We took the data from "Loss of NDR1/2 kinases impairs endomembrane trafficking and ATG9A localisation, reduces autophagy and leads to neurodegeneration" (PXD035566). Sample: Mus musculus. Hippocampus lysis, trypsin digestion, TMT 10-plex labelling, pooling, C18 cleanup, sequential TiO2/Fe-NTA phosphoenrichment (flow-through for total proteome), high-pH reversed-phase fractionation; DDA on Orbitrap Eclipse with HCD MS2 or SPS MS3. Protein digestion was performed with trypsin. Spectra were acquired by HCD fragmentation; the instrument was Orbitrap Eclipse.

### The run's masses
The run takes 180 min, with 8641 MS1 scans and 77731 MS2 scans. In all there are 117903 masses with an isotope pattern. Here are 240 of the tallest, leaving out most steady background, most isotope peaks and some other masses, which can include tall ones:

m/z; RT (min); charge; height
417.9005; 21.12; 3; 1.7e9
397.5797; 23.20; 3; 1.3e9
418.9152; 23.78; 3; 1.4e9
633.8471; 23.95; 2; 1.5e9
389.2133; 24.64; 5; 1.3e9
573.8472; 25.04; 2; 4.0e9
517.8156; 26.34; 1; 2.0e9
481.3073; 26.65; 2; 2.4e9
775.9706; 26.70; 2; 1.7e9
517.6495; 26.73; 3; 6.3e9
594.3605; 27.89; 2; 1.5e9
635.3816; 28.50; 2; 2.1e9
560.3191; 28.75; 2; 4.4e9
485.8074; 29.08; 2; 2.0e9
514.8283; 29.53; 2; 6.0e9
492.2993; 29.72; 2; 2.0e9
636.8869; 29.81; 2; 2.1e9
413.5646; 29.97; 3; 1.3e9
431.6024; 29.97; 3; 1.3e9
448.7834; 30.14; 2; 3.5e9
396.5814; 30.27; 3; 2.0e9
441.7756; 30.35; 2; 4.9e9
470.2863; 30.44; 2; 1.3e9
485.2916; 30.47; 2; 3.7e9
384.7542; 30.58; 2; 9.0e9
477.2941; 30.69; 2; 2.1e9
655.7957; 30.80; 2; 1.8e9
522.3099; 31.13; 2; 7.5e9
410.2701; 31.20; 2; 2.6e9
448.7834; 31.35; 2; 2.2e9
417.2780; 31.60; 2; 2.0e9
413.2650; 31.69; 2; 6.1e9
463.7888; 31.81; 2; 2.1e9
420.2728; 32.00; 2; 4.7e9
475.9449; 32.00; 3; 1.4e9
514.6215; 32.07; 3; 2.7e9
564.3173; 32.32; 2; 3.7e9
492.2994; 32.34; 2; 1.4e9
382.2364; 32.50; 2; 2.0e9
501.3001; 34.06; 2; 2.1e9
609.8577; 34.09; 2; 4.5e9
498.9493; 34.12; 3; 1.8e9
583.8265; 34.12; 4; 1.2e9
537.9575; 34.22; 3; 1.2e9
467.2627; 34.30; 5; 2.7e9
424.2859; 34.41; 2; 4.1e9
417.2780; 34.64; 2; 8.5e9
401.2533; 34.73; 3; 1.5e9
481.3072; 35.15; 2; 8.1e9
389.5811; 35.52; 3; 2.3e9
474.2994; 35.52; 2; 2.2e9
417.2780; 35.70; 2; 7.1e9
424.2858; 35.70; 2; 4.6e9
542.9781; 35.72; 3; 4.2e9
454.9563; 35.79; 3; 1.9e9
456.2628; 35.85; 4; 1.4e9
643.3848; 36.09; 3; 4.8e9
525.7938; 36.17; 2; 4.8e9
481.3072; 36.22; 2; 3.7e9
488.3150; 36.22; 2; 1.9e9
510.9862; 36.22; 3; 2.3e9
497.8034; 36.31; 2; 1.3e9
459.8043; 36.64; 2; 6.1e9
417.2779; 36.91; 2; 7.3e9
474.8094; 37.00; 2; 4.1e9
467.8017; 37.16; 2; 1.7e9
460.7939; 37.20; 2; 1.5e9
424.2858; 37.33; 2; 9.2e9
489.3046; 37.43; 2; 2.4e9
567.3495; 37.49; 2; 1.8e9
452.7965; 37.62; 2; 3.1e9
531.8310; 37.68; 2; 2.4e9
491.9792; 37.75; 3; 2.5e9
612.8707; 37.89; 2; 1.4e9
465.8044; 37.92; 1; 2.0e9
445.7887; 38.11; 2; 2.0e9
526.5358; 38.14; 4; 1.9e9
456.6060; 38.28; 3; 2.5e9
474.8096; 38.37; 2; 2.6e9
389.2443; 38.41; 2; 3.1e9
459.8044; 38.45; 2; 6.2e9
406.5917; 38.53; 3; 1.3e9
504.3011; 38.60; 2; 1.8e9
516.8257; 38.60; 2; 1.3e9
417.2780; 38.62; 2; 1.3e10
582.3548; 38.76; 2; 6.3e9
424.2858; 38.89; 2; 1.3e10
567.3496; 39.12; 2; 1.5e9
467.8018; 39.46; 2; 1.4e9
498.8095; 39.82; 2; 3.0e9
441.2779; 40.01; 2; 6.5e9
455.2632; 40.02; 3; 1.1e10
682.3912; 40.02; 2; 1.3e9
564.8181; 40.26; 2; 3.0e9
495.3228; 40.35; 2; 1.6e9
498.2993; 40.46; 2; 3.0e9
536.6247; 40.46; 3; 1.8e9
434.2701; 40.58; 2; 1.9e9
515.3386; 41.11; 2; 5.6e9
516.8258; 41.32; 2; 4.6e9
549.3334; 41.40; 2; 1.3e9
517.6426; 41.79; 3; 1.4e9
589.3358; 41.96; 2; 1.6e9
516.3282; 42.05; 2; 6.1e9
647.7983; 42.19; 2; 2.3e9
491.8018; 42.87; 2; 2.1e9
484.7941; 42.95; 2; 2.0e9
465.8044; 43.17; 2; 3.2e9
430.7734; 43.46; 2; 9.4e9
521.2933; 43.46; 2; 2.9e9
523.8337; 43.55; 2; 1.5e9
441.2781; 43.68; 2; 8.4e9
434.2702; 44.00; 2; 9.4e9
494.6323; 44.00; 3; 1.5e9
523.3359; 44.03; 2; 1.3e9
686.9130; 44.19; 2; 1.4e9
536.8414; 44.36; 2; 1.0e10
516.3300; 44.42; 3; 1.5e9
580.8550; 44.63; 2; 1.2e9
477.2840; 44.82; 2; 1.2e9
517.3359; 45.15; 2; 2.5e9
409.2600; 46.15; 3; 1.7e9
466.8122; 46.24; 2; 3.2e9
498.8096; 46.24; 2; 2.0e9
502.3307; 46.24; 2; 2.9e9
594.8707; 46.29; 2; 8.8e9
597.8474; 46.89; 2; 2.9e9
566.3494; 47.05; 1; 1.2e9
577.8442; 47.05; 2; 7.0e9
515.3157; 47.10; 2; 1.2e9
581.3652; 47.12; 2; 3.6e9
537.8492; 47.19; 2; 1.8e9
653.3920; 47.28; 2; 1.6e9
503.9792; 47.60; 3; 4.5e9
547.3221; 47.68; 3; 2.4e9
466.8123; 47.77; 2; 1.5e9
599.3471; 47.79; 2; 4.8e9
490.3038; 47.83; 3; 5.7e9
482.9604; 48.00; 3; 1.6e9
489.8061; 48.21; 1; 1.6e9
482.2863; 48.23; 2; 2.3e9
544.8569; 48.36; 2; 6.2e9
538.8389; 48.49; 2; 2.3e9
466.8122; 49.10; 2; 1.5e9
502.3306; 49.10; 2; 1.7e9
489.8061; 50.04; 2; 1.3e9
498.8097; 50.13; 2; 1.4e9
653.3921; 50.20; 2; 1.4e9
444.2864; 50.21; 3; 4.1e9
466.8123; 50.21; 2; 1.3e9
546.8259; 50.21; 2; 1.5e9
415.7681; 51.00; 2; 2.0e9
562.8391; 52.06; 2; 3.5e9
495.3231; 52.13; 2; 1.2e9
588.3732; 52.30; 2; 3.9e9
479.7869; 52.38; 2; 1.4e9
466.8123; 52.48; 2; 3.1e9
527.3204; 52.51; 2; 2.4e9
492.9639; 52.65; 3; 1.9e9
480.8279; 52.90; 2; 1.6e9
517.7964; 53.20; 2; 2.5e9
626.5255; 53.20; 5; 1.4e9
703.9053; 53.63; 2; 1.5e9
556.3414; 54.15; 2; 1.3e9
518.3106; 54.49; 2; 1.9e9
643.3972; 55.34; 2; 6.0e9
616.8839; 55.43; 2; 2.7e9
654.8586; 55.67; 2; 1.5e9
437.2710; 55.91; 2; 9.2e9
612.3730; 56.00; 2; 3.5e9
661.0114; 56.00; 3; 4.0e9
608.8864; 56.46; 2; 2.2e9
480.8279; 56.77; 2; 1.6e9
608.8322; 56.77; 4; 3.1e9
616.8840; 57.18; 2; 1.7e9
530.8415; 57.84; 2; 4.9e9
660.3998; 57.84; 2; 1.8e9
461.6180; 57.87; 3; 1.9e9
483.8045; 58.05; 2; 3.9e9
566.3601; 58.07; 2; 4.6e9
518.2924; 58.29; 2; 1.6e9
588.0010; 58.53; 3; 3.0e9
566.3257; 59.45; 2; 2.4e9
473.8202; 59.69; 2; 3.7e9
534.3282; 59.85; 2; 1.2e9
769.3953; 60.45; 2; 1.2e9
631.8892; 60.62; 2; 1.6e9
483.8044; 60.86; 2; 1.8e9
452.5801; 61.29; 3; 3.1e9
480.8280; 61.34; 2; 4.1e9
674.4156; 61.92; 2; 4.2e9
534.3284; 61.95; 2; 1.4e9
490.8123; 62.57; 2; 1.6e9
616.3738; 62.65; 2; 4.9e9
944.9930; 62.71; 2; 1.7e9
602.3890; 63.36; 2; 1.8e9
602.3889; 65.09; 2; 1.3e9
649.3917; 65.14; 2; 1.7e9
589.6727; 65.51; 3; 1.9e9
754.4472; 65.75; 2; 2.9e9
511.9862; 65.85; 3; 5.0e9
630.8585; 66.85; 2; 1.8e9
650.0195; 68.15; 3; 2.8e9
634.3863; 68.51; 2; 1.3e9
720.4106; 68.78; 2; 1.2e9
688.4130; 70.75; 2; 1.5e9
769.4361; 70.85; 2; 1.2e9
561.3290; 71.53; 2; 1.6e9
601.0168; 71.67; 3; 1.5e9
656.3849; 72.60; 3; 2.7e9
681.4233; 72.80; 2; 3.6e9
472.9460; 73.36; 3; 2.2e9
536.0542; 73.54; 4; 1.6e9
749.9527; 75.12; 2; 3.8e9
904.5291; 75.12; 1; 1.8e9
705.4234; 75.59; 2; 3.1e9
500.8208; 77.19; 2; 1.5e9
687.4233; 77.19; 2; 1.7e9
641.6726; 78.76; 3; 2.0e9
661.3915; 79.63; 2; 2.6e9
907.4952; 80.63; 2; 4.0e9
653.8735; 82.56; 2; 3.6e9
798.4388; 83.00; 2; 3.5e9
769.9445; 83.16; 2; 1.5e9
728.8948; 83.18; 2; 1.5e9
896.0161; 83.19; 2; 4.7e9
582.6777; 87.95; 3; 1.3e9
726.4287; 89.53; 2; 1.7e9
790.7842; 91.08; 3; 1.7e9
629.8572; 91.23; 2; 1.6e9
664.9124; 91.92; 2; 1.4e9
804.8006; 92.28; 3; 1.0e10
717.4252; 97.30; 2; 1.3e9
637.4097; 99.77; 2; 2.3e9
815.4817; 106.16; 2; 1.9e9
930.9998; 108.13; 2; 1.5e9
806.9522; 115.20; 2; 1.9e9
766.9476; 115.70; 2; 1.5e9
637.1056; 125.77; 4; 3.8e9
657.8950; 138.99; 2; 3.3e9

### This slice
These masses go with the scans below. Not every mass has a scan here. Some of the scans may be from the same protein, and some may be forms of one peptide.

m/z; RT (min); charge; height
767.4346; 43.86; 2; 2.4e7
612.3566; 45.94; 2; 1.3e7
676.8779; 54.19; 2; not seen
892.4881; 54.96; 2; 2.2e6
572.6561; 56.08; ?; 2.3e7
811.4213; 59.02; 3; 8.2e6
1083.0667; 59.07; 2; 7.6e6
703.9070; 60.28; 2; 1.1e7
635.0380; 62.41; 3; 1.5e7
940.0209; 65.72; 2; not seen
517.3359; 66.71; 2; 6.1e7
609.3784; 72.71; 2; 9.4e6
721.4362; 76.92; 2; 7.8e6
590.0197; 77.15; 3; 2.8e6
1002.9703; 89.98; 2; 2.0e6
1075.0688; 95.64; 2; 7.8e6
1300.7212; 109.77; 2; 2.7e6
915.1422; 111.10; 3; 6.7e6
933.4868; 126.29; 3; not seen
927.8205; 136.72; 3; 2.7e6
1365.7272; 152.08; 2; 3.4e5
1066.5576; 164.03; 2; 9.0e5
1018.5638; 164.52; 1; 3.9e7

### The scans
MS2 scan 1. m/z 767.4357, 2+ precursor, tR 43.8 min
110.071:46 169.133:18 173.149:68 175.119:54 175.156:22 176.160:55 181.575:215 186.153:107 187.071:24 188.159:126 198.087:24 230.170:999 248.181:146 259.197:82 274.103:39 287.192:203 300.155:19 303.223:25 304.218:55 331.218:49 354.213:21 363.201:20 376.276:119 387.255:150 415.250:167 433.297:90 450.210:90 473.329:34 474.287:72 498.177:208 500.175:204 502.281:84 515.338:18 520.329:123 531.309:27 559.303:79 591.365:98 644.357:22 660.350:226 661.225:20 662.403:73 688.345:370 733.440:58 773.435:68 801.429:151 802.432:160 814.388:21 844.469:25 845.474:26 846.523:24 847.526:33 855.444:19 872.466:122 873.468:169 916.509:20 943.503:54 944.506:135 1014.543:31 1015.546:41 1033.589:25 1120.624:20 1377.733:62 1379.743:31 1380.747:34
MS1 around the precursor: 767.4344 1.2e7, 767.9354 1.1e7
Ions assigned: {"376.28": "y1", "433.30": "y2", "520.33": "y3", "591.37": "y4", "662.40": "y5", "733.44": "y6", "846.52": "y7", "287.19": "b1", "415.25": "b2", "502.28": "b3", "559.30": "b4", "688.35": "b5", "801.43": "b6", "872.47": "b7", "943.50": "b8", "1014.54": "b9", "855.44": "b7-NH3", "259.20": "a1", "387.26": "a2", "474.29": "a3", "531.31": "a4", "660.35": "a5", "773.44": "a6", "844.47": "a7", "274.10": "int(SGE)", "300.16": "int(GEL)", "230.17": "tag ion", "845.47": "a7 13C"}
Ranked matches:
1. [TMT6plex]-GQSGELAAASGK[TMT6plex]: 0.99

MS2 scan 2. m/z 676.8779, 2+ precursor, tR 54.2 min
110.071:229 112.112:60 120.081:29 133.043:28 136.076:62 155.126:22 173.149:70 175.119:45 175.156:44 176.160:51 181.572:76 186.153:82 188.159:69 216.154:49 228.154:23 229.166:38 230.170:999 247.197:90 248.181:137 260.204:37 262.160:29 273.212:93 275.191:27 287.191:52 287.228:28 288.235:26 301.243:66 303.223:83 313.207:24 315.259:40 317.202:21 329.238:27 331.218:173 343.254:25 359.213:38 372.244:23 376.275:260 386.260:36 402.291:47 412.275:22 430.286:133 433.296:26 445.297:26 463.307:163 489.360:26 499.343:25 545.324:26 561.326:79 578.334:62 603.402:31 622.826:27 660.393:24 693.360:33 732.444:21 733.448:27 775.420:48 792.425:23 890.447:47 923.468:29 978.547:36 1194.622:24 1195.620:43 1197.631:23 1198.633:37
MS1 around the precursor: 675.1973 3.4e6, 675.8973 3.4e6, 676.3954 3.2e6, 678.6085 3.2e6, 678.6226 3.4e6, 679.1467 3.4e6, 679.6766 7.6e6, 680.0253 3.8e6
Ions assigned: {"376.28": "y1", "463.31": "y2", "578.33": "y3", "693.36": "y4", "792.43": "y5", "923.47": "y6", "331.22": "b1", "430.29": "b2", "561.33": "b3", "660.39": "b4", "775.42": "b5", "890.45": "b6", "445.30": "y2-H2O", "412.28": "b2-H2O", "303.22": "a1", "402.29": "a2", "230.17": "tag ion"}
Ranked matches:
1. [TMT6plex]-TVMVDDSK[TMT6plex]: 0.99

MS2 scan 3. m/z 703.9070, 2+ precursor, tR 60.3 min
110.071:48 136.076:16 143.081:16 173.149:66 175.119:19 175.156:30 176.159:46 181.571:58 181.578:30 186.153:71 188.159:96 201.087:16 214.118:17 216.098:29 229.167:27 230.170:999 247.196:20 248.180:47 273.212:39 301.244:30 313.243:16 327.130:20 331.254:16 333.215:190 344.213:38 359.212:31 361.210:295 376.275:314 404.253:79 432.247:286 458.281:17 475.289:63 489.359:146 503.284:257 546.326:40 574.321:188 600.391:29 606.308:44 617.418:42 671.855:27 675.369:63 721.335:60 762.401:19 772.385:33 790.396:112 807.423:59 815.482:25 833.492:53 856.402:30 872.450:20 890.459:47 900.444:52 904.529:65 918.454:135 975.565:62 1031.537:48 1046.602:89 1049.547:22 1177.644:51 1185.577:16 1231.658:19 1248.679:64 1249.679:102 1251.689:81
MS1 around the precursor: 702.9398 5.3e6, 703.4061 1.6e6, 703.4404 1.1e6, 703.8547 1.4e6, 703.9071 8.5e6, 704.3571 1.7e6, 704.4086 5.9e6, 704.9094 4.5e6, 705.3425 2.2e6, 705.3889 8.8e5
Ions assigned: {"376.28": "y1", "489.36": "y2", "617.42": "y3", "833.49": "y5", "904.53": "y6", "975.57": "y7", "1046.60": "y8", "361.21": "b1", "432.25": "b2", "503.28": "b3", "574.32": "b4", "790.40": "b6", "918.45": "b7", "1031.54": "b8", "600.39": "y3-NH3", "344.21": "y4-NH3++", "815.48": "y5-H2O", "772.39": "b6-H2O", "900.44": "b7-H2O", "333.22": "a1", "404.25": "a2", "475.29": "a3", "546.33": "a4", "762.40": "a6", "890.46": "a7", "143.08": "int(AA)", "201.09": "int(AE)", "214.12": "int(AAA)", "216.10": "int(SQ)", "230.17": "tag ion"}
Ranked matches:
1. [TMT6plex]-MAAAESQLK[TMT6plex]: 0.99

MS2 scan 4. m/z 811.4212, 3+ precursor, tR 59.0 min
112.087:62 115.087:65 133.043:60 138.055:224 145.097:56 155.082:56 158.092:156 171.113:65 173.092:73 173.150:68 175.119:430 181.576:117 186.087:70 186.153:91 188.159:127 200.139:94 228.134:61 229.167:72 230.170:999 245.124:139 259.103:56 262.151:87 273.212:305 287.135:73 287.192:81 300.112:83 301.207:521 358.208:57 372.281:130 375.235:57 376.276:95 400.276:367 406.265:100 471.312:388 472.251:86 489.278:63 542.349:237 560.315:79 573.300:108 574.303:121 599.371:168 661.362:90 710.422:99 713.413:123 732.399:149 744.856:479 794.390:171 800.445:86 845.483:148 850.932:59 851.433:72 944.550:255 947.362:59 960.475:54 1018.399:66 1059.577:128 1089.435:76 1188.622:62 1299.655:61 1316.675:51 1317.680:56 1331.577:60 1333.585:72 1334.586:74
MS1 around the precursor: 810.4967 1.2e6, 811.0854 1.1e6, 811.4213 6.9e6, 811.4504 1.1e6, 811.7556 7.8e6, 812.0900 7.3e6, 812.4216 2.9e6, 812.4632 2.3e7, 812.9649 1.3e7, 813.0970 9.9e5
Ions assigned: {"175.12": "y1", "262.15": "y2", "375.24": "y3", "489.28": "y4", "560.32": "y5", "661.36": "y6", "732.40": "y7", "845.48": "y8", "944.55": "y9", "1059.58": "y10", "1188.62": "y11", "1316.68": "y12", "301.21": "b1", "400.28": "b2", "471.31": "b3", "542.35": "b4", "599.37": "b5", "713.41": "b6", "800.45": "b7", "960.48": "b8", "744.86": "b12++", "794.39": "b13++", "850.93": "b14++", "158.09": "y1-NH3", "245.12": "y2-NH3", "358.21": "y3-NH3", "472.25": "y4-NH3", "1299.66": "y12-NH3", "273.21": "a1", "372.28": "a2", "145.10": "int(AT-CO)", "155.08": "int(AT-H2O)", "171.11": "int(VA)", "173.09": "int(AT)", "186.09": "int(AN)", "200.14": "int(NL-CO)", "228.13": "int(NL)", "259.10": "int(GNS)", "287.14": "int(TAN)", "112.09": "R-NH3 immonium", "133.04": "C(cam) immonium", "230.17": "tag ion", "851.43": "b14++ 13C", "1317.68": "y12 13C"}
Ranked matches:
1. [TMT6plex]-AVAAGNSC[Carbamidomethyl]RQEDVIATANLSR: 0.99

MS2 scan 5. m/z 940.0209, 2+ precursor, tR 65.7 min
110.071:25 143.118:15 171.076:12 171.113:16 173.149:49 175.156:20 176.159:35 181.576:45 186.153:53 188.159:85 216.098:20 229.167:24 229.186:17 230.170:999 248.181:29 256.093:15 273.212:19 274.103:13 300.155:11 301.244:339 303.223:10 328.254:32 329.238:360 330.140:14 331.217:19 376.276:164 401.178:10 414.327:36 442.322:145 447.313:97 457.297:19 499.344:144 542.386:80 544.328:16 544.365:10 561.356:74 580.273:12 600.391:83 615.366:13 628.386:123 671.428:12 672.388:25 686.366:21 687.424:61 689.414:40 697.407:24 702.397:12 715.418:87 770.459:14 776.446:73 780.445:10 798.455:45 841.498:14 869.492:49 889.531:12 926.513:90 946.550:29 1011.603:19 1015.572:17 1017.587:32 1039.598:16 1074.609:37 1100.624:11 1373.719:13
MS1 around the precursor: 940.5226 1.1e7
Ions assigned: {"376.28": "y1", "447.31": "y2", "561.36": "y3", "689.41": "y4", "776.45": "y5", "889.53": "y6", "946.55": "y7", "1017.59": "y8", "329.24": "b1", "442.32": "b2", "499.34": "b3", "628.39": "b4", "715.42": "b5", "544.33": "y3-NH3", "672.39": "y4-NH3", "1100.62": "y9-CH4SO", "1373.72": "y12-CH4SO", "697.41": "b5-H2O", "798.46": "b6-CH4SO", "869.49": "b7-CH4SO", "926.51": "b8-CH4SO", "1039.60": "b9-CH4SO", "301.24": "a1", "414.33": "a2", "600.39": "a4", "687.42": "a5", "143.12": "int(LG-CO)", "171.11": "int(LG)", "216.10": "int(SQ)", "256.09": "int(GES-H2O)", "274.10": "int(GES)", "300.16": "int(LGE)", "330.14": "int(SQN)", "401.18": "int(SQNA)", "230.17": "tag ion"}
Ranked matches:
1. [TMT6plex]-VLGESM[Oxidation]AGISQNAK[TMT6plex]: 0.99

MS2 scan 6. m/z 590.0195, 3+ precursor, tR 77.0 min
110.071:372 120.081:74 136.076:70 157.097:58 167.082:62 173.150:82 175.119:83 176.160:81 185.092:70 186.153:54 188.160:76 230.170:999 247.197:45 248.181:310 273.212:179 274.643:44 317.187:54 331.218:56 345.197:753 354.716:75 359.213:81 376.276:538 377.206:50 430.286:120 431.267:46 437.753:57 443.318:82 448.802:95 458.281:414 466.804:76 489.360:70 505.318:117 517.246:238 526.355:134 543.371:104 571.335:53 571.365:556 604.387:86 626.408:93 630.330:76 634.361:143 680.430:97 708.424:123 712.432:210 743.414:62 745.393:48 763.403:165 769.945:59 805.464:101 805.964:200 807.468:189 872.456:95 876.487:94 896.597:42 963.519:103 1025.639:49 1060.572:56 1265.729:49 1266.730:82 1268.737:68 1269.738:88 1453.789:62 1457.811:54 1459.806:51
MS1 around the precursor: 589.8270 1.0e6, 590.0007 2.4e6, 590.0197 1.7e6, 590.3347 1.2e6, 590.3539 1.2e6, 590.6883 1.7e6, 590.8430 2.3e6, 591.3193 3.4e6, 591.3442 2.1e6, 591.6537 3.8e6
Ions assigned: {"376.28": "y1", "896.60": "y3", "448.80": "y3++", "1025.64": "y4", "626.41": "y6++", "712.43": "y8++", "345.20": "b1", "517.25": "b3", "630.33": "b4", "743.41": "b5", "872.46": "b6", "136.08": "Y immonium", "230.17": "tag ion"}
Ranked matches:
1. [TMT6plex]-N[Deamidated]GDILEYK[TMT6plex]K[TMT6plex]: 0.99

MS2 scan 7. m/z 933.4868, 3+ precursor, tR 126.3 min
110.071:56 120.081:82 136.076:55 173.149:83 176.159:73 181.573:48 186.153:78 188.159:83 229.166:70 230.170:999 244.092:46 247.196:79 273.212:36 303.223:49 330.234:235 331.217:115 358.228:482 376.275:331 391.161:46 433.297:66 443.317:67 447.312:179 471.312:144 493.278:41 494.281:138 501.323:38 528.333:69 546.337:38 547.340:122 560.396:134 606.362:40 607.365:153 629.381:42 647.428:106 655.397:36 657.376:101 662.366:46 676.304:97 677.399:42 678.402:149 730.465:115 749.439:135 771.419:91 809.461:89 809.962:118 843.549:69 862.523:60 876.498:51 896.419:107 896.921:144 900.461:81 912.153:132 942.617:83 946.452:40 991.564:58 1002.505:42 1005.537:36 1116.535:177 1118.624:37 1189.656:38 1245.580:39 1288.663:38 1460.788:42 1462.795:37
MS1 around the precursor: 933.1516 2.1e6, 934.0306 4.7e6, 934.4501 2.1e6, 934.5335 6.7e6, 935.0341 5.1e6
Ions assigned: {"376.28": "y1", "447.31": "y2", "560.40": "y3", "647.43": "y4", "358.23": "b1", "471.31": "b2", "528.33": "b3", "657.38": "b4", "771.42": "b5", "900.46": "b6", "1116.54": "b8", "1245.58": "b9", "896.42": "b13++", "1002.51": "b15++", "730.47": "y5-CH4SO", "843.55": "y6-CH4SO", "942.62": "y7-CH4SO", "330.23": "a1", "443.32": "a2", "629.38": "a4", "391.16": "int(FQD)", "120.08": "F immonium", "230.17": "tag ion", "896.92": "b13++ 13C"}
Ranked matches:
1. [TMT6plex]-QIGENETDERFQDVLM[Oxidation]SLAK[TMT6plex] selected as M+1: 0.99

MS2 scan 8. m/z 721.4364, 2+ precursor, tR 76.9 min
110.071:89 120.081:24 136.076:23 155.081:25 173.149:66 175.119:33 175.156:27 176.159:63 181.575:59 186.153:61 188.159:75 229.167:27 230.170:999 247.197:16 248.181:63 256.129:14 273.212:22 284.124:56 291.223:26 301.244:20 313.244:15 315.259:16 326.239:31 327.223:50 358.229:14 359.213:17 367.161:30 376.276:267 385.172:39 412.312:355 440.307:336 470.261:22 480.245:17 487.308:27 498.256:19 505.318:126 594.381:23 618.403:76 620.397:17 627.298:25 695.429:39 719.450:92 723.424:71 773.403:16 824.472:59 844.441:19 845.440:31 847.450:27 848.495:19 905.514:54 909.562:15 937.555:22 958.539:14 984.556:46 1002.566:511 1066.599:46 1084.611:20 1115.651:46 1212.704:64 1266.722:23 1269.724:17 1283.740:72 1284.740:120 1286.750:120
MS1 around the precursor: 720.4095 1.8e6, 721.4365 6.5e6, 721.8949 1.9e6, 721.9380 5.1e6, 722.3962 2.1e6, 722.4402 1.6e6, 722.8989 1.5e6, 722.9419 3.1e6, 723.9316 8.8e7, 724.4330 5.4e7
Ions assigned: {"376.28": "y1", "505.32": "y2", "618.40": "y3", "719.45": "y4", "848.50": "y5", "905.51": "y6", "1002.57": "y7", "1115.65": "y8", "327.22": "b1", "440.31": "b2", "594.38": "b4", "723.42": "b5", "824.47": "b6", "937.56": "b7", "1066.60": "b8", "487.31": "y2-H2O", "984.56": "y7-H2O", "412.31": "a2", "695.43": "a5", "909.56": "a7", "155.08": "int(PG)", "284.12": "int(PGE)", "385.17": "int(PGET)", "498.26": "int(PGETL)", "627.30": "int(PGETLE)", "230.17": "tag ion"}
Ranked matches:
1. [TMT6plex]-PLPGETLEK[TMT6plex]: 0.99

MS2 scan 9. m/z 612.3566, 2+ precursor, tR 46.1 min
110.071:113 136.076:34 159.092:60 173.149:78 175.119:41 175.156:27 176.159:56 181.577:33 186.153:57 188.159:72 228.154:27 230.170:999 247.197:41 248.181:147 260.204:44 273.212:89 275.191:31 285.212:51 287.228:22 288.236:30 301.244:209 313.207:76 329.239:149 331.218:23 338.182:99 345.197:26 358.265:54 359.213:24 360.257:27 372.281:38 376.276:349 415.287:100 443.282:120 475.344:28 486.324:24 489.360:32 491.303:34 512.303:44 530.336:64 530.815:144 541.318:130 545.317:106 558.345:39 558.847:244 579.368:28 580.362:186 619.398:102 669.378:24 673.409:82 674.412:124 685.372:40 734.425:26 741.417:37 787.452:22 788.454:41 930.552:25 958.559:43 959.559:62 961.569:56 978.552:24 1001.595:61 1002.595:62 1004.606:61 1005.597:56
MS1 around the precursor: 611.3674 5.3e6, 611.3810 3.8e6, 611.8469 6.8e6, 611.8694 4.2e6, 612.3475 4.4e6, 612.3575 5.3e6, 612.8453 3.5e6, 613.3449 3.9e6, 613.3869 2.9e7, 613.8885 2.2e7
Ions assigned: {"376.28": "y1", "475.34": "y2", "619.40": "y4", "734.43": "y5", "358.27": "y1-H2O", "541.32": "b3-CH4SO", "685.37": "b5-CH4SO", "580.36": "p-CH4SO++", "230.17": "tag ion"}
Ranked matches:
1. [TMT6plex]-M[Oxidation]LDGSVK[TMT6plex]: 0.90

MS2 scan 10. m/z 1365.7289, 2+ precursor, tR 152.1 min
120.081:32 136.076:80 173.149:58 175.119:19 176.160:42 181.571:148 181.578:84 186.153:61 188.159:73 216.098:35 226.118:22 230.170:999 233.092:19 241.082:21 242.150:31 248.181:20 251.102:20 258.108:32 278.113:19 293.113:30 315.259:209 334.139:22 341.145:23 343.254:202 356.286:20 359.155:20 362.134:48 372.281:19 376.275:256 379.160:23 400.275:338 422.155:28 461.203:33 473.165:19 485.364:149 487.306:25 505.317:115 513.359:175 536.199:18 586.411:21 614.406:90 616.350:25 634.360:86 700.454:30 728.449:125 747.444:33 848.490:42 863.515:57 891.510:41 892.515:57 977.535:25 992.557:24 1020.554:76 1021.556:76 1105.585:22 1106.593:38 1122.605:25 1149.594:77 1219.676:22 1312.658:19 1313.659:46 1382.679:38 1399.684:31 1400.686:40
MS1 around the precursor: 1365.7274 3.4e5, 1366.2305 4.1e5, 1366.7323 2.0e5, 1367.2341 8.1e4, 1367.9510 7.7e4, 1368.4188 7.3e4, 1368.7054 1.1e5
Ions assigned: {"376.28": "y1", "505.32": "y2", "634.36": "y3", "747.44": "y4", "848.49": "y5", "977.54": "y6", "1105.59": "y7", "343.25": "b1", "400.28": "b2", "513.36": "b3", "614.41": "b4", "728.45": "b5", "891.51": "b6", "1020.55": "b7", "1149.59": "b8", "1312.66": "b9", "1399.68": "b10", "487.31": "y2-H2O", "616.35": "y3-H2O", "315.26": "a1", "372.28": "a2", "485.36": "a3", "586.41": "a4", "700.45": "a5", "863.52": "a6", "992.56": "a7", "216.10": "int(TN)", "233.09": "int(YS-H2O)", "242.15": "int(IQ)", "251.10": "int(YS)", "258.11": "int(QE)", "278.11": "int(NY)", "293.11": "int(YE)", "341.15": "int(QET-H2O)", "359.16": "int(QET)", "379.16": "int(TNY)", "422.16": "int(YEE)", "536.20": "int(NYEE)", "136.08": "Y immonium", "230.17": "tag ion", "1021.56": "b7 13C", "1400.69": "b10 13C"}
Ranked matches:
1. [TMT6plex]-IGITNYEEYSLIQETIEEK[TMT6plex]: 0.99

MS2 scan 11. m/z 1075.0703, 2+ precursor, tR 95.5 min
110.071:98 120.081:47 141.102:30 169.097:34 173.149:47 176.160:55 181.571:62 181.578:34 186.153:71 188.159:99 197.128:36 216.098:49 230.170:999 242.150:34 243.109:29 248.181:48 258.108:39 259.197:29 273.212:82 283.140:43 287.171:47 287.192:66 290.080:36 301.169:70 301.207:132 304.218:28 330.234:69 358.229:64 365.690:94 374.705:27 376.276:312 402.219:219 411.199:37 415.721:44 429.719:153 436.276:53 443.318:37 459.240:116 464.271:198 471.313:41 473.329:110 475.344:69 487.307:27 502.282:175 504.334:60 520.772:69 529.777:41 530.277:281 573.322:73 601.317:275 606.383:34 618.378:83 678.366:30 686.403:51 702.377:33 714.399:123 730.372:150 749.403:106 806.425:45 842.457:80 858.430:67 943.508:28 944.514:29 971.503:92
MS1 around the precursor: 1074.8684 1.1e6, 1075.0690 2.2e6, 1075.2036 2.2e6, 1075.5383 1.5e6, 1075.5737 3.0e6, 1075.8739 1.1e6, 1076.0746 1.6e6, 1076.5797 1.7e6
Ions assigned: {"376.28": "y1", "504.33": "y2", "618.38": "y3", "287.19": "b1", "402.22": "b2", "459.24": "b3", "530.28": "b4", "601.32": "b5", "714.40": "b6", "842.46": "b7", "971.50": "b8", "487.31": "y2-NH3", "259.20": "a1", "502.28": "a4", "573.32": "a5", "686.40": "a6", "943.51": "a8", "230.17": "tag ion", "944.51": "a8 13C"}
Ranked matches:
1. [TMT6plex]-GDGAALQEMTSQINQK[TMT6plex]: 0.99

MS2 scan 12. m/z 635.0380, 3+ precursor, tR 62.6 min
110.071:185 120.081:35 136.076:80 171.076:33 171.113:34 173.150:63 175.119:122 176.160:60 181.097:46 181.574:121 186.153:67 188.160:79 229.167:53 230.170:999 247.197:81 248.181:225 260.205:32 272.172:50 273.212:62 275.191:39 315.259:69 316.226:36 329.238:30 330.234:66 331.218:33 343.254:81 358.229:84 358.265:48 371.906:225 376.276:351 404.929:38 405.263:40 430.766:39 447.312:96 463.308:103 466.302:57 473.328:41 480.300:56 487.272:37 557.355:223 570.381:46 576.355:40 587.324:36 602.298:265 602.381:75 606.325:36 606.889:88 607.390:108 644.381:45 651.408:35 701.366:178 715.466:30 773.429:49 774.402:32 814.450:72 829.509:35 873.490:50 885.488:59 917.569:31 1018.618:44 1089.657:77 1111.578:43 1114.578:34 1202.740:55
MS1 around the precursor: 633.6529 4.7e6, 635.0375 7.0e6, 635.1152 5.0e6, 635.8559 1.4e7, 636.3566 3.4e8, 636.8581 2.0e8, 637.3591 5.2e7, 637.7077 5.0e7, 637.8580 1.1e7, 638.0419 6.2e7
Ions assigned: {"376.28": "y1", "917.57": "y6", "1018.62": "y7", "1089.66": "y8", "1202.74": "y9", "651.41": "y10++", "358.23": "b1", "487.27": "b2", "602.30": "b3", "701.37": "b4", "814.45": "b5", "885.49": "b6", "358.27": "y1-H2O", "602.38": "y3-NH3", "715.47": "y4-NH3", "829.51": "y5-NH3", "330.23": "a1", "230.17": "tag ion"}
Ranked matches:
1. [TMT6plex]-QEDVIATANLSRK[TMT6plex]: 0.99

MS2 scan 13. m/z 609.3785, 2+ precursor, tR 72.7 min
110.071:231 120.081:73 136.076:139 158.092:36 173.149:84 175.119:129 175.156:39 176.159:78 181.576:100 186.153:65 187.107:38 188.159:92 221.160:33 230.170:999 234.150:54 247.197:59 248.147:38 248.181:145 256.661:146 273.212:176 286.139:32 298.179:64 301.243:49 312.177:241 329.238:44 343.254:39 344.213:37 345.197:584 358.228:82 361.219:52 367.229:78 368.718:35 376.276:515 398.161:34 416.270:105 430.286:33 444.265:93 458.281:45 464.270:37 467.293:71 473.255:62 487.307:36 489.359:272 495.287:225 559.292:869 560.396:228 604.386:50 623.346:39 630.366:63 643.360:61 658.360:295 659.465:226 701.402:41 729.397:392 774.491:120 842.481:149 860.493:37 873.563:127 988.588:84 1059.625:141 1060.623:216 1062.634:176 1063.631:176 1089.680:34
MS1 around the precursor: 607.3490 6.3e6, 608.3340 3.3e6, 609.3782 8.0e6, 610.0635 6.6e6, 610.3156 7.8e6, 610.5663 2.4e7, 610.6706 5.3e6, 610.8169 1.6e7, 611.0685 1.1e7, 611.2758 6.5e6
Ions assigned: {"376.28": "y1", "489.36": "y2", "560.40": "y3", "659.47": "y4", "774.49": "y5", "873.56": "y6", "345.20": "b1", "444.27": "b2", "559.29": "b3", "658.36": "b4", "729.40": "b5", "842.48": "b6", "416.27": "a2", "630.37": "a4", "701.40": "a5", "286.14": "int(DVA)", "230.17": "tag ion"}
Ranked matches:
1. [TMT6plex]-DVDVALK[TMT6plex]: 0.99

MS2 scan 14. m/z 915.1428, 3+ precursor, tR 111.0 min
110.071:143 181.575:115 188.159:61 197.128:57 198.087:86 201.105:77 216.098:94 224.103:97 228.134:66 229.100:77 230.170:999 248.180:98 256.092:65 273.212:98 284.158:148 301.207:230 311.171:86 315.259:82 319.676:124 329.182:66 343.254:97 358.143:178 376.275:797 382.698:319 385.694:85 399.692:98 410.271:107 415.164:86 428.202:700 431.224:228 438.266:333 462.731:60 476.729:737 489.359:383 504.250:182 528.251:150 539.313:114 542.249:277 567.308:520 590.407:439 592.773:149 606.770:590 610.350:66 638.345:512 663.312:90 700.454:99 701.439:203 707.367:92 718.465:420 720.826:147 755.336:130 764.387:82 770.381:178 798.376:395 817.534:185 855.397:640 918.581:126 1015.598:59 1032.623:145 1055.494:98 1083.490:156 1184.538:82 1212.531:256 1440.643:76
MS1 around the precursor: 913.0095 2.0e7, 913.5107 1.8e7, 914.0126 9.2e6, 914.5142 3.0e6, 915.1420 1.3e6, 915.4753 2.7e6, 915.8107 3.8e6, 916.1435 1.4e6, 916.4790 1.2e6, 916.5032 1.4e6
Ions assigned: {"376.28": "y1", "489.36": "y2", "590.41": "y3", "718.47": "y4", "817.53": "y5", "918.58": "y6", "1032.62": "y7", "301.21": "b1", "438.27": "b2", "567.31": "b3", "284.16": "b3++", "638.35": "b4", "319.68": "b4++", "798.38": "b5", "399.69": "b5++", "855.40": "b6", "428.20": "b6++", "476.73": "b7++", "1083.49": "b8", "542.25": "b8++", "1212.53": "b9", "606.77": "b9++", "663.31": "b10++", "1440.64": "b11", "720.83": "b11++", "700.45": "y4-H2O", "701.44": "y4-NH3", "1015.60": "y7-NH3", "755.34": "b12-H2O++", "273.21": "a1", "410.27": "a2", "539.31": "a3", "610.35": "a4", "770.38": "a5", "1055.49": "a8", "1184.54": "a9", "198.09": "int(NT-H2O)", "201.11": "int(PM-CO)", "216.10": "int(NT)", "228.13": "int(LN)", "229.10": "int(PM)", "311.17": "int(LNT-H2O)", "329.18": "int(LNT)", "358.14": "int(PME)", "415.16": "int(GPME)", "110.07": "H immonium", "230.17": "tag ion"}
Ranked matches:
1. [TMT6plex]-AHEAC[Carbamidomethyl]GPMEIDSALNTVQTLK[TMT6plex]: 0.99

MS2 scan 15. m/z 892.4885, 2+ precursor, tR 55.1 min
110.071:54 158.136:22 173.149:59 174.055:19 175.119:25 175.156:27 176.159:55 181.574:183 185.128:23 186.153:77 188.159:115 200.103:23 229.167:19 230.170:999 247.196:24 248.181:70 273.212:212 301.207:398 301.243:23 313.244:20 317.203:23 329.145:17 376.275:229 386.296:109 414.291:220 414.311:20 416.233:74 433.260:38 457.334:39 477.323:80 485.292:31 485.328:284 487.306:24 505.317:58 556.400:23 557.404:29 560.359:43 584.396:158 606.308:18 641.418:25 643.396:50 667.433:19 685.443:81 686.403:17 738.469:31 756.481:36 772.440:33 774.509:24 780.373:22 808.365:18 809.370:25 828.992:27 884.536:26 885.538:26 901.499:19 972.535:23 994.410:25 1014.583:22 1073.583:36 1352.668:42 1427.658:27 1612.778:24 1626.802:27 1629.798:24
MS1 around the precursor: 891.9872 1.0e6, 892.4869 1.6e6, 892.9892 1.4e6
Ions assigned: {"376.28": "y1", "477.32": "y2", "301.21": "b1", "414.29": "b2", "485.33": "b3", "584.40": "b4", "685.44": "b5", "756.48": "b6", "884.54": "b7", "560.36": "y3-CH4SO", "1352.67": "y10-H2O", "667.43": "b5-H2O", "738.47": "b6-H2O", "273.21": "a1", "386.30": "a2", "457.33": "a3", "556.40": "a4", "185.13": "int(IA)", "200.10": "int(AQ)", "329.15": "int(AQE)", "230.17": "tag ion", "885.54": "b7 13C"}
Ranked matches:
1. [TMT6plex]-AIAVTAQEM[Oxidation]M[Oxidation]TK[TMT6plex]: 0.99

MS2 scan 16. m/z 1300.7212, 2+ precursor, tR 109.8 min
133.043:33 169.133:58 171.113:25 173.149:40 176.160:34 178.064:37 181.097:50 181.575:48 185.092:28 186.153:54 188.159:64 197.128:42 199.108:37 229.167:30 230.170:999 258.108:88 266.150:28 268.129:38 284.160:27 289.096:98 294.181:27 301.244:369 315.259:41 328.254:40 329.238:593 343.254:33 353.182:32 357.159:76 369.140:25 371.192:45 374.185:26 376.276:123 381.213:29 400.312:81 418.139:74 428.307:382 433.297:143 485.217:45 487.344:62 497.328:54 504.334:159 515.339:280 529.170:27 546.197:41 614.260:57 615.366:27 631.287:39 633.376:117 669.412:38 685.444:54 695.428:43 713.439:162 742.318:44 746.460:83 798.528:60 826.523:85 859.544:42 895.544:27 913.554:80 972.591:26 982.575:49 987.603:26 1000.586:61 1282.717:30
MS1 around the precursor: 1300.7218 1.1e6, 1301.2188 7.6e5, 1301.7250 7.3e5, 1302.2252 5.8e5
Ions assigned: {"376.28": "y1", "433.30": "y2", "504.33": "y3", "633.38": "y4", "746.46": "y5", "859.54": "y6", "987.60": "y7", "329.24": "b1", "428.31": "b2", "515.34": "b3", "713.44": "b5", "826.52": "b6", "913.55": "b7", "1000.59": "b8", "615.37": "y4-H2O", "497.33": "b3-H2O", "695.43": "b5-H2O", "895.54": "b7-H2O", "982.58": "b8-H2O", "301.24": "a1", "400.31": "a2", "487.34": "a3", "685.44": "a5", "798.53": "a6", "972.59": "a8", "169.13": "int(PV-CO)", "171.11": "int(PT-CO)", "181.10": "int(PT-H2O)", "185.09": "int(SP)", "197.13": "int(PV)", "199.11": "int(PT)", "258.11": "int(QE)", "266.15": "int(VSP-H2O)", "284.16": "int(VSP)", "289.10": "int(C[Carbamidomethyl]Q)", "353.18": "int(EQL-H2O)", "357.16": "int(PVC[Carbamidomethyl])", "371.19": "int(EQL)", "418.14": "int(C[Carbamidomethyl]QE)", "485.22": "int(PVC[Carbamidomethyl]Q)", "546.20": "int(C[Carbamidomethyl]QEQ)", "614.26": "int(PVC[Carbamidomethyl]QE)", "742.32": "int(PVC[Carbamidomethyl]QEQ)", "133.04": "C(cam) immonium", "230.17": "tag ion"}
Ranked matches:
1. [TMT6plex]-VVSPTISSPVC[Carbamidomethyl]QEQLIEAGK[TMT6plex]: 0.99

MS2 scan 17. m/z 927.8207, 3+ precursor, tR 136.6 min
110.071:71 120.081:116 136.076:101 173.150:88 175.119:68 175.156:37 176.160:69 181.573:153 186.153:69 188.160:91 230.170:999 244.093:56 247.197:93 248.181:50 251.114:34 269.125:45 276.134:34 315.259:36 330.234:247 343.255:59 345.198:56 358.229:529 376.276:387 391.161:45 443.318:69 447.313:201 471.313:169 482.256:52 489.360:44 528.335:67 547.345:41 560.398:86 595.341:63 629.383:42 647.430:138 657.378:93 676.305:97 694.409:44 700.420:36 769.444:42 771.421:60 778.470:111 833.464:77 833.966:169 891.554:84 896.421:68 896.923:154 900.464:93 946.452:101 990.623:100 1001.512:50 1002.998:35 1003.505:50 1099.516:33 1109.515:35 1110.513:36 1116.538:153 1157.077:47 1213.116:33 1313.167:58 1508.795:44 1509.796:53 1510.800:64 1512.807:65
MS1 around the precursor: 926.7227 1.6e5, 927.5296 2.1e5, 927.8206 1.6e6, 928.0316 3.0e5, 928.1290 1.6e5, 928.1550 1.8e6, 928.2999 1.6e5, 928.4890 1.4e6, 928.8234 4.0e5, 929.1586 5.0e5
Ions assigned: {"376.28": "y1", "447.31": "y2", "560.40": "y3", "647.43": "y4", "778.47": "y5", "891.55": "y6", "990.62": "y7", "833.46": "y12++", "358.23": "b1", "471.31": "b2", "528.34": "b3", "657.38": "b4", "771.42": "b5", "900.46": "b6", "1001.51": "b7", "1116.54": "b8", "896.42": "b13++", "1099.52": "b8-NH3", "330.23": "a1", "443.32": "a2", "629.38": "a4", "244.09": "int(EN)", "276.13": "int(FQ)", "391.16": "int(FQD)", "120.08": "F immonium", "230.17": "tag ion"}
Ranked matches:
1. [TMT6plex]-QIGENETDERFQDVLMSLAK[TMT6plex]: 0.99

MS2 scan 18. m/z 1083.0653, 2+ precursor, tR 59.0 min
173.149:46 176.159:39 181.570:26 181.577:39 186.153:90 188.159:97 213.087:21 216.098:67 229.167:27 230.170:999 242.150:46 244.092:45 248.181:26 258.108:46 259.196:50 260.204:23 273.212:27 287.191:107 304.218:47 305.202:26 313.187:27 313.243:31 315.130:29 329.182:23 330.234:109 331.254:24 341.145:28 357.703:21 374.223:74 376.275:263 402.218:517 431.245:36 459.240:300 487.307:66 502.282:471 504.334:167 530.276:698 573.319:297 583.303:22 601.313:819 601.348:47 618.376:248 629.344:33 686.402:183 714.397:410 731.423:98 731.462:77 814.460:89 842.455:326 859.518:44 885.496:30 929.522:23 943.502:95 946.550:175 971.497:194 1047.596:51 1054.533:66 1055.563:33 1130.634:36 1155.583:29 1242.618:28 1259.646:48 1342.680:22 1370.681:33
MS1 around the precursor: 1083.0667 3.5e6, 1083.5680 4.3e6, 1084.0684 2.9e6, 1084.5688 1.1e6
Against scan 11, this peptide measures about 15.99 Da heavier. The peaks in common include scan 11's b4, b5, b6, b7, b8, y1, y2 and y3.
Ions assigned: {"376.28": "y1", "504.33": "y2", "618.38": "y3", "731.46": "y4", "859.52": "y5", "946.55": "y6", "1047.60": "y7", "287.19": "b1", "402.22": "b2", "459.24": "b3", "530.28": "b4", "601.31": "b5", "714.40": "b6", "842.46": "b7", "971.50": "b8", "487.31": "y2-NH3", "601.35": "y3-NH3", "929.52": "y6-NH3", "1130.63": "y8-CH4SO", "583.30": "b5-H2O", "1054.53": "b9-CH4SO", "1155.58": "b10-CH4SO", "1242.62": "b11-CH4SO", "1370.68": "b12-CH4SO", "259.20": "a1", "374.22": "a2", "431.25": "a3", "502.28": "a4", "573.32": "a5", "686.40": "a6", "814.46": "a7", "943.50": "a8", "216.10": "int(SQ)", "242.15": "int(LQ)", "244.09": "int(DGA)", "258.11": "int(QE)", "313.19": "int(ALQ)", "315.13": "int(DGAA)", "329.18": "int(SQI)", "230.17": "tag ion"}
Ranked matches:
1. [TMT6plex]-GDGAALQEM[Oxidation]TSQINQK[TMT6plex]: 0.99

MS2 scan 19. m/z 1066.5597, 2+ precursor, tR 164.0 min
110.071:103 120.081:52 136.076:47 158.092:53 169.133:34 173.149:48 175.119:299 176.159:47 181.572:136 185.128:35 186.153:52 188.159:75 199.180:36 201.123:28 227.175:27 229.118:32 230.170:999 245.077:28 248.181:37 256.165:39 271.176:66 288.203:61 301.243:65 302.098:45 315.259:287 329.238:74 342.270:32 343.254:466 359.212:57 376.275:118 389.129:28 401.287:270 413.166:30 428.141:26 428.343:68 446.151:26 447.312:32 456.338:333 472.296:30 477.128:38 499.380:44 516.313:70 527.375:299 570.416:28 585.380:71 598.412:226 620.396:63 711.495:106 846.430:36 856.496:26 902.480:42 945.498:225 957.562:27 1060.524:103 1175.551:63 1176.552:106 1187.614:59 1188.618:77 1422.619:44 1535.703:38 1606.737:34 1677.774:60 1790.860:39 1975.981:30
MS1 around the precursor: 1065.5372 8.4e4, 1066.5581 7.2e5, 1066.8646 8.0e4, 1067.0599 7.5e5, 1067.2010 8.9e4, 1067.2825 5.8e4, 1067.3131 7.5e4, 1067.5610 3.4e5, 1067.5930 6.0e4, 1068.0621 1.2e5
Ions assigned: {"175.12": "y1", "288.20": "y2", "401.29": "y3", "516.31": "y4", "846.43": "y8", "945.50": "y9", "1060.52": "y10", "1175.55": "y11", "343.25": "b1", "456.34": "b2", "527.38": "b3", "598.41": "b4", "711.50": "b5", "957.56": "b7", "1187.61": "b9", "158.09": "y1-NH3", "271.18": "y2-NH3", "315.26": "a1", "428.34": "a2", "499.38": "a3", "570.42": "a4", "185.13": "int(LA)", "199.18": "int(LL-CO)", "201.12": "int(DL-CO)", "227.18": "int(LL)", "229.12": "int(DL)", "245.08": "int(ED)", "256.17": "int(LAA)", "302.10": "int(GED)", "389.13": "int(SGED)", "477.13": "int(MDDD)", "230.17": "tag ion", "1188.62": "b9 13C"}
Ranked matches:
1. [TMT6plex]-LLAALMDDDVGSGEDLLR: 0.99

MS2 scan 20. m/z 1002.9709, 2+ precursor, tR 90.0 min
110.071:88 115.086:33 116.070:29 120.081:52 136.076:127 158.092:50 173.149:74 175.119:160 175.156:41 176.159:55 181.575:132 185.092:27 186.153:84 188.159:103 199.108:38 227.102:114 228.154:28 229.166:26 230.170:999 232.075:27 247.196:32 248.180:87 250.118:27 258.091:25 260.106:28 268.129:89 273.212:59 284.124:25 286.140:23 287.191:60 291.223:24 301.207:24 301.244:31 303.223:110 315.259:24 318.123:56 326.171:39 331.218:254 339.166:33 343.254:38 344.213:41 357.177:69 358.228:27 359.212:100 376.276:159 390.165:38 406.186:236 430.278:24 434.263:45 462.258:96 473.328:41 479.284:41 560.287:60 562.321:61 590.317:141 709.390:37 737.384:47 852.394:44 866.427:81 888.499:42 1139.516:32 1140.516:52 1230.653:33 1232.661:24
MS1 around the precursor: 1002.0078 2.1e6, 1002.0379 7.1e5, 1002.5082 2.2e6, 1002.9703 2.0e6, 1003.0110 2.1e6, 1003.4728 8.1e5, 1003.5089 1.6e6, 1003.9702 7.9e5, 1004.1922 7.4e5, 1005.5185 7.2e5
Ions assigned: {"175.12": "y1", "406.19": "y3", "1139.52": "y10", "331.22": "b1", "462.26": "b2", "590.32": "b3", "737.38": "b4", "866.43": "b5", "158.09": "y1-NH3", "318.12": "y2-NH3", "303.22": "a1", "434.26": "a2", "562.32": "a3", "709.39": "a4", "268.13": "int(PST-H2O)", "286.14": "int(PST)", "357.18": "int(PSTA)", "120.08": "F immonium", "136.08": "Y immonium", "230.17": "tag ion"}
Ranked matches:
1. [TMT6plex]-TMQFEPSTAVYDAC[Carbamidomethyl]R: 0.99

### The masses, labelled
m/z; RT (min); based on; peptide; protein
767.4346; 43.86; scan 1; [TMT6plex]-GQSGELAAASGK[TMT6plex]; Tln2
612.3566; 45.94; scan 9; [TMT6plex]-M[Oxidation]LDGSVK[TMT6plex]; Tln2
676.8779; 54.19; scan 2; [TMT6plex]-TVMVDDSK[TMT6plex]; Tln2
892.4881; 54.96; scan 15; [TMT6plex]-AIAVTAQEM[Oxidation]M[Oxidation]TK[TMT6plex]; a variant or close relative of Tln2
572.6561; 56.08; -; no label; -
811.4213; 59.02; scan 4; [TMT6plex]-AVAAGNSC[Carbamidomethyl]RQEDVIATANLSR; Tln2 (or a close relative)
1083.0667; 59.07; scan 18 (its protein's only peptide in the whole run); [TMT6plex]-GDGAALQEM[Oxidation]TSQINQK[TMT6plex]; Tsr2 (rests on one peptide)
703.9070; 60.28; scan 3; [TMT6plex]-MAAAESQLK[TMT6plex]; Tln2
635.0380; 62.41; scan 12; [TMT6plex]-QEDVIATANLSRK[TMT6plex]; Tln2
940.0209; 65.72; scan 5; [TMT6plex]-VLGESM[Oxidation]AGISQNAK[TMT6plex]; Tln2
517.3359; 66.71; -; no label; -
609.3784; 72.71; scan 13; [TMT6plex]-DVDVALK[TMT6plex]; Tln2
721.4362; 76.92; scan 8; [TMT6plex]-PLPGETLEK[TMT6plex]; Tln2
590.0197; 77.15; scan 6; [TMT6plex]-N[Deamidated]GDILEYK[TMT6plex]K[TMT6plex]; Tln2
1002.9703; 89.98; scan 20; [TMT6plex]-TMQFEPSTAVYDAC[Carbamidomethyl]R; Tln2
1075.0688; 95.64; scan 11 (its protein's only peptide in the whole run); [TMT6plex]-GDGAALQEMTSQINQK[TMT6plex]; Tsr2 (rests on one peptide)
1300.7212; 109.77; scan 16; [TMT6plex]-VVSPTISSPVC[Carbamidomethyl]QEQLIEAGK[TMT6plex]; Tln2
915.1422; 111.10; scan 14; [TMT6plex]-AHEAC[Carbamidomethyl]GPMEIDSALNTVQTLK[TMT6plex]; Tln2
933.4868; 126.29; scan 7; [TMT6plex]-QIGENETDERFQDVLM[Oxidation]SLAK[TMT6plex] selected as M+1; Tln2
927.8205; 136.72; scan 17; [TMT6plex]-QIGENETDERFQDVLMSLAK[TMT6plex]; Tln2
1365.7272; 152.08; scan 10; [TMT6plex]-IGITNYEEYSLIQETIEEK[TMT6plex]; Tln2
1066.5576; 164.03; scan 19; [TMT6plex]-LLAALMDDDVGSGEDLLR; Tln2
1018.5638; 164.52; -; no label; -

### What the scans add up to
- Scans 1, 2, 3, 4, 5, 6, 7, 8, 9, 10, 12, 13, 14, 15, 16, 17, 19 and 20: 17 peptides of Talin-2 (Tln2, Q71LX4) or of its close relatives.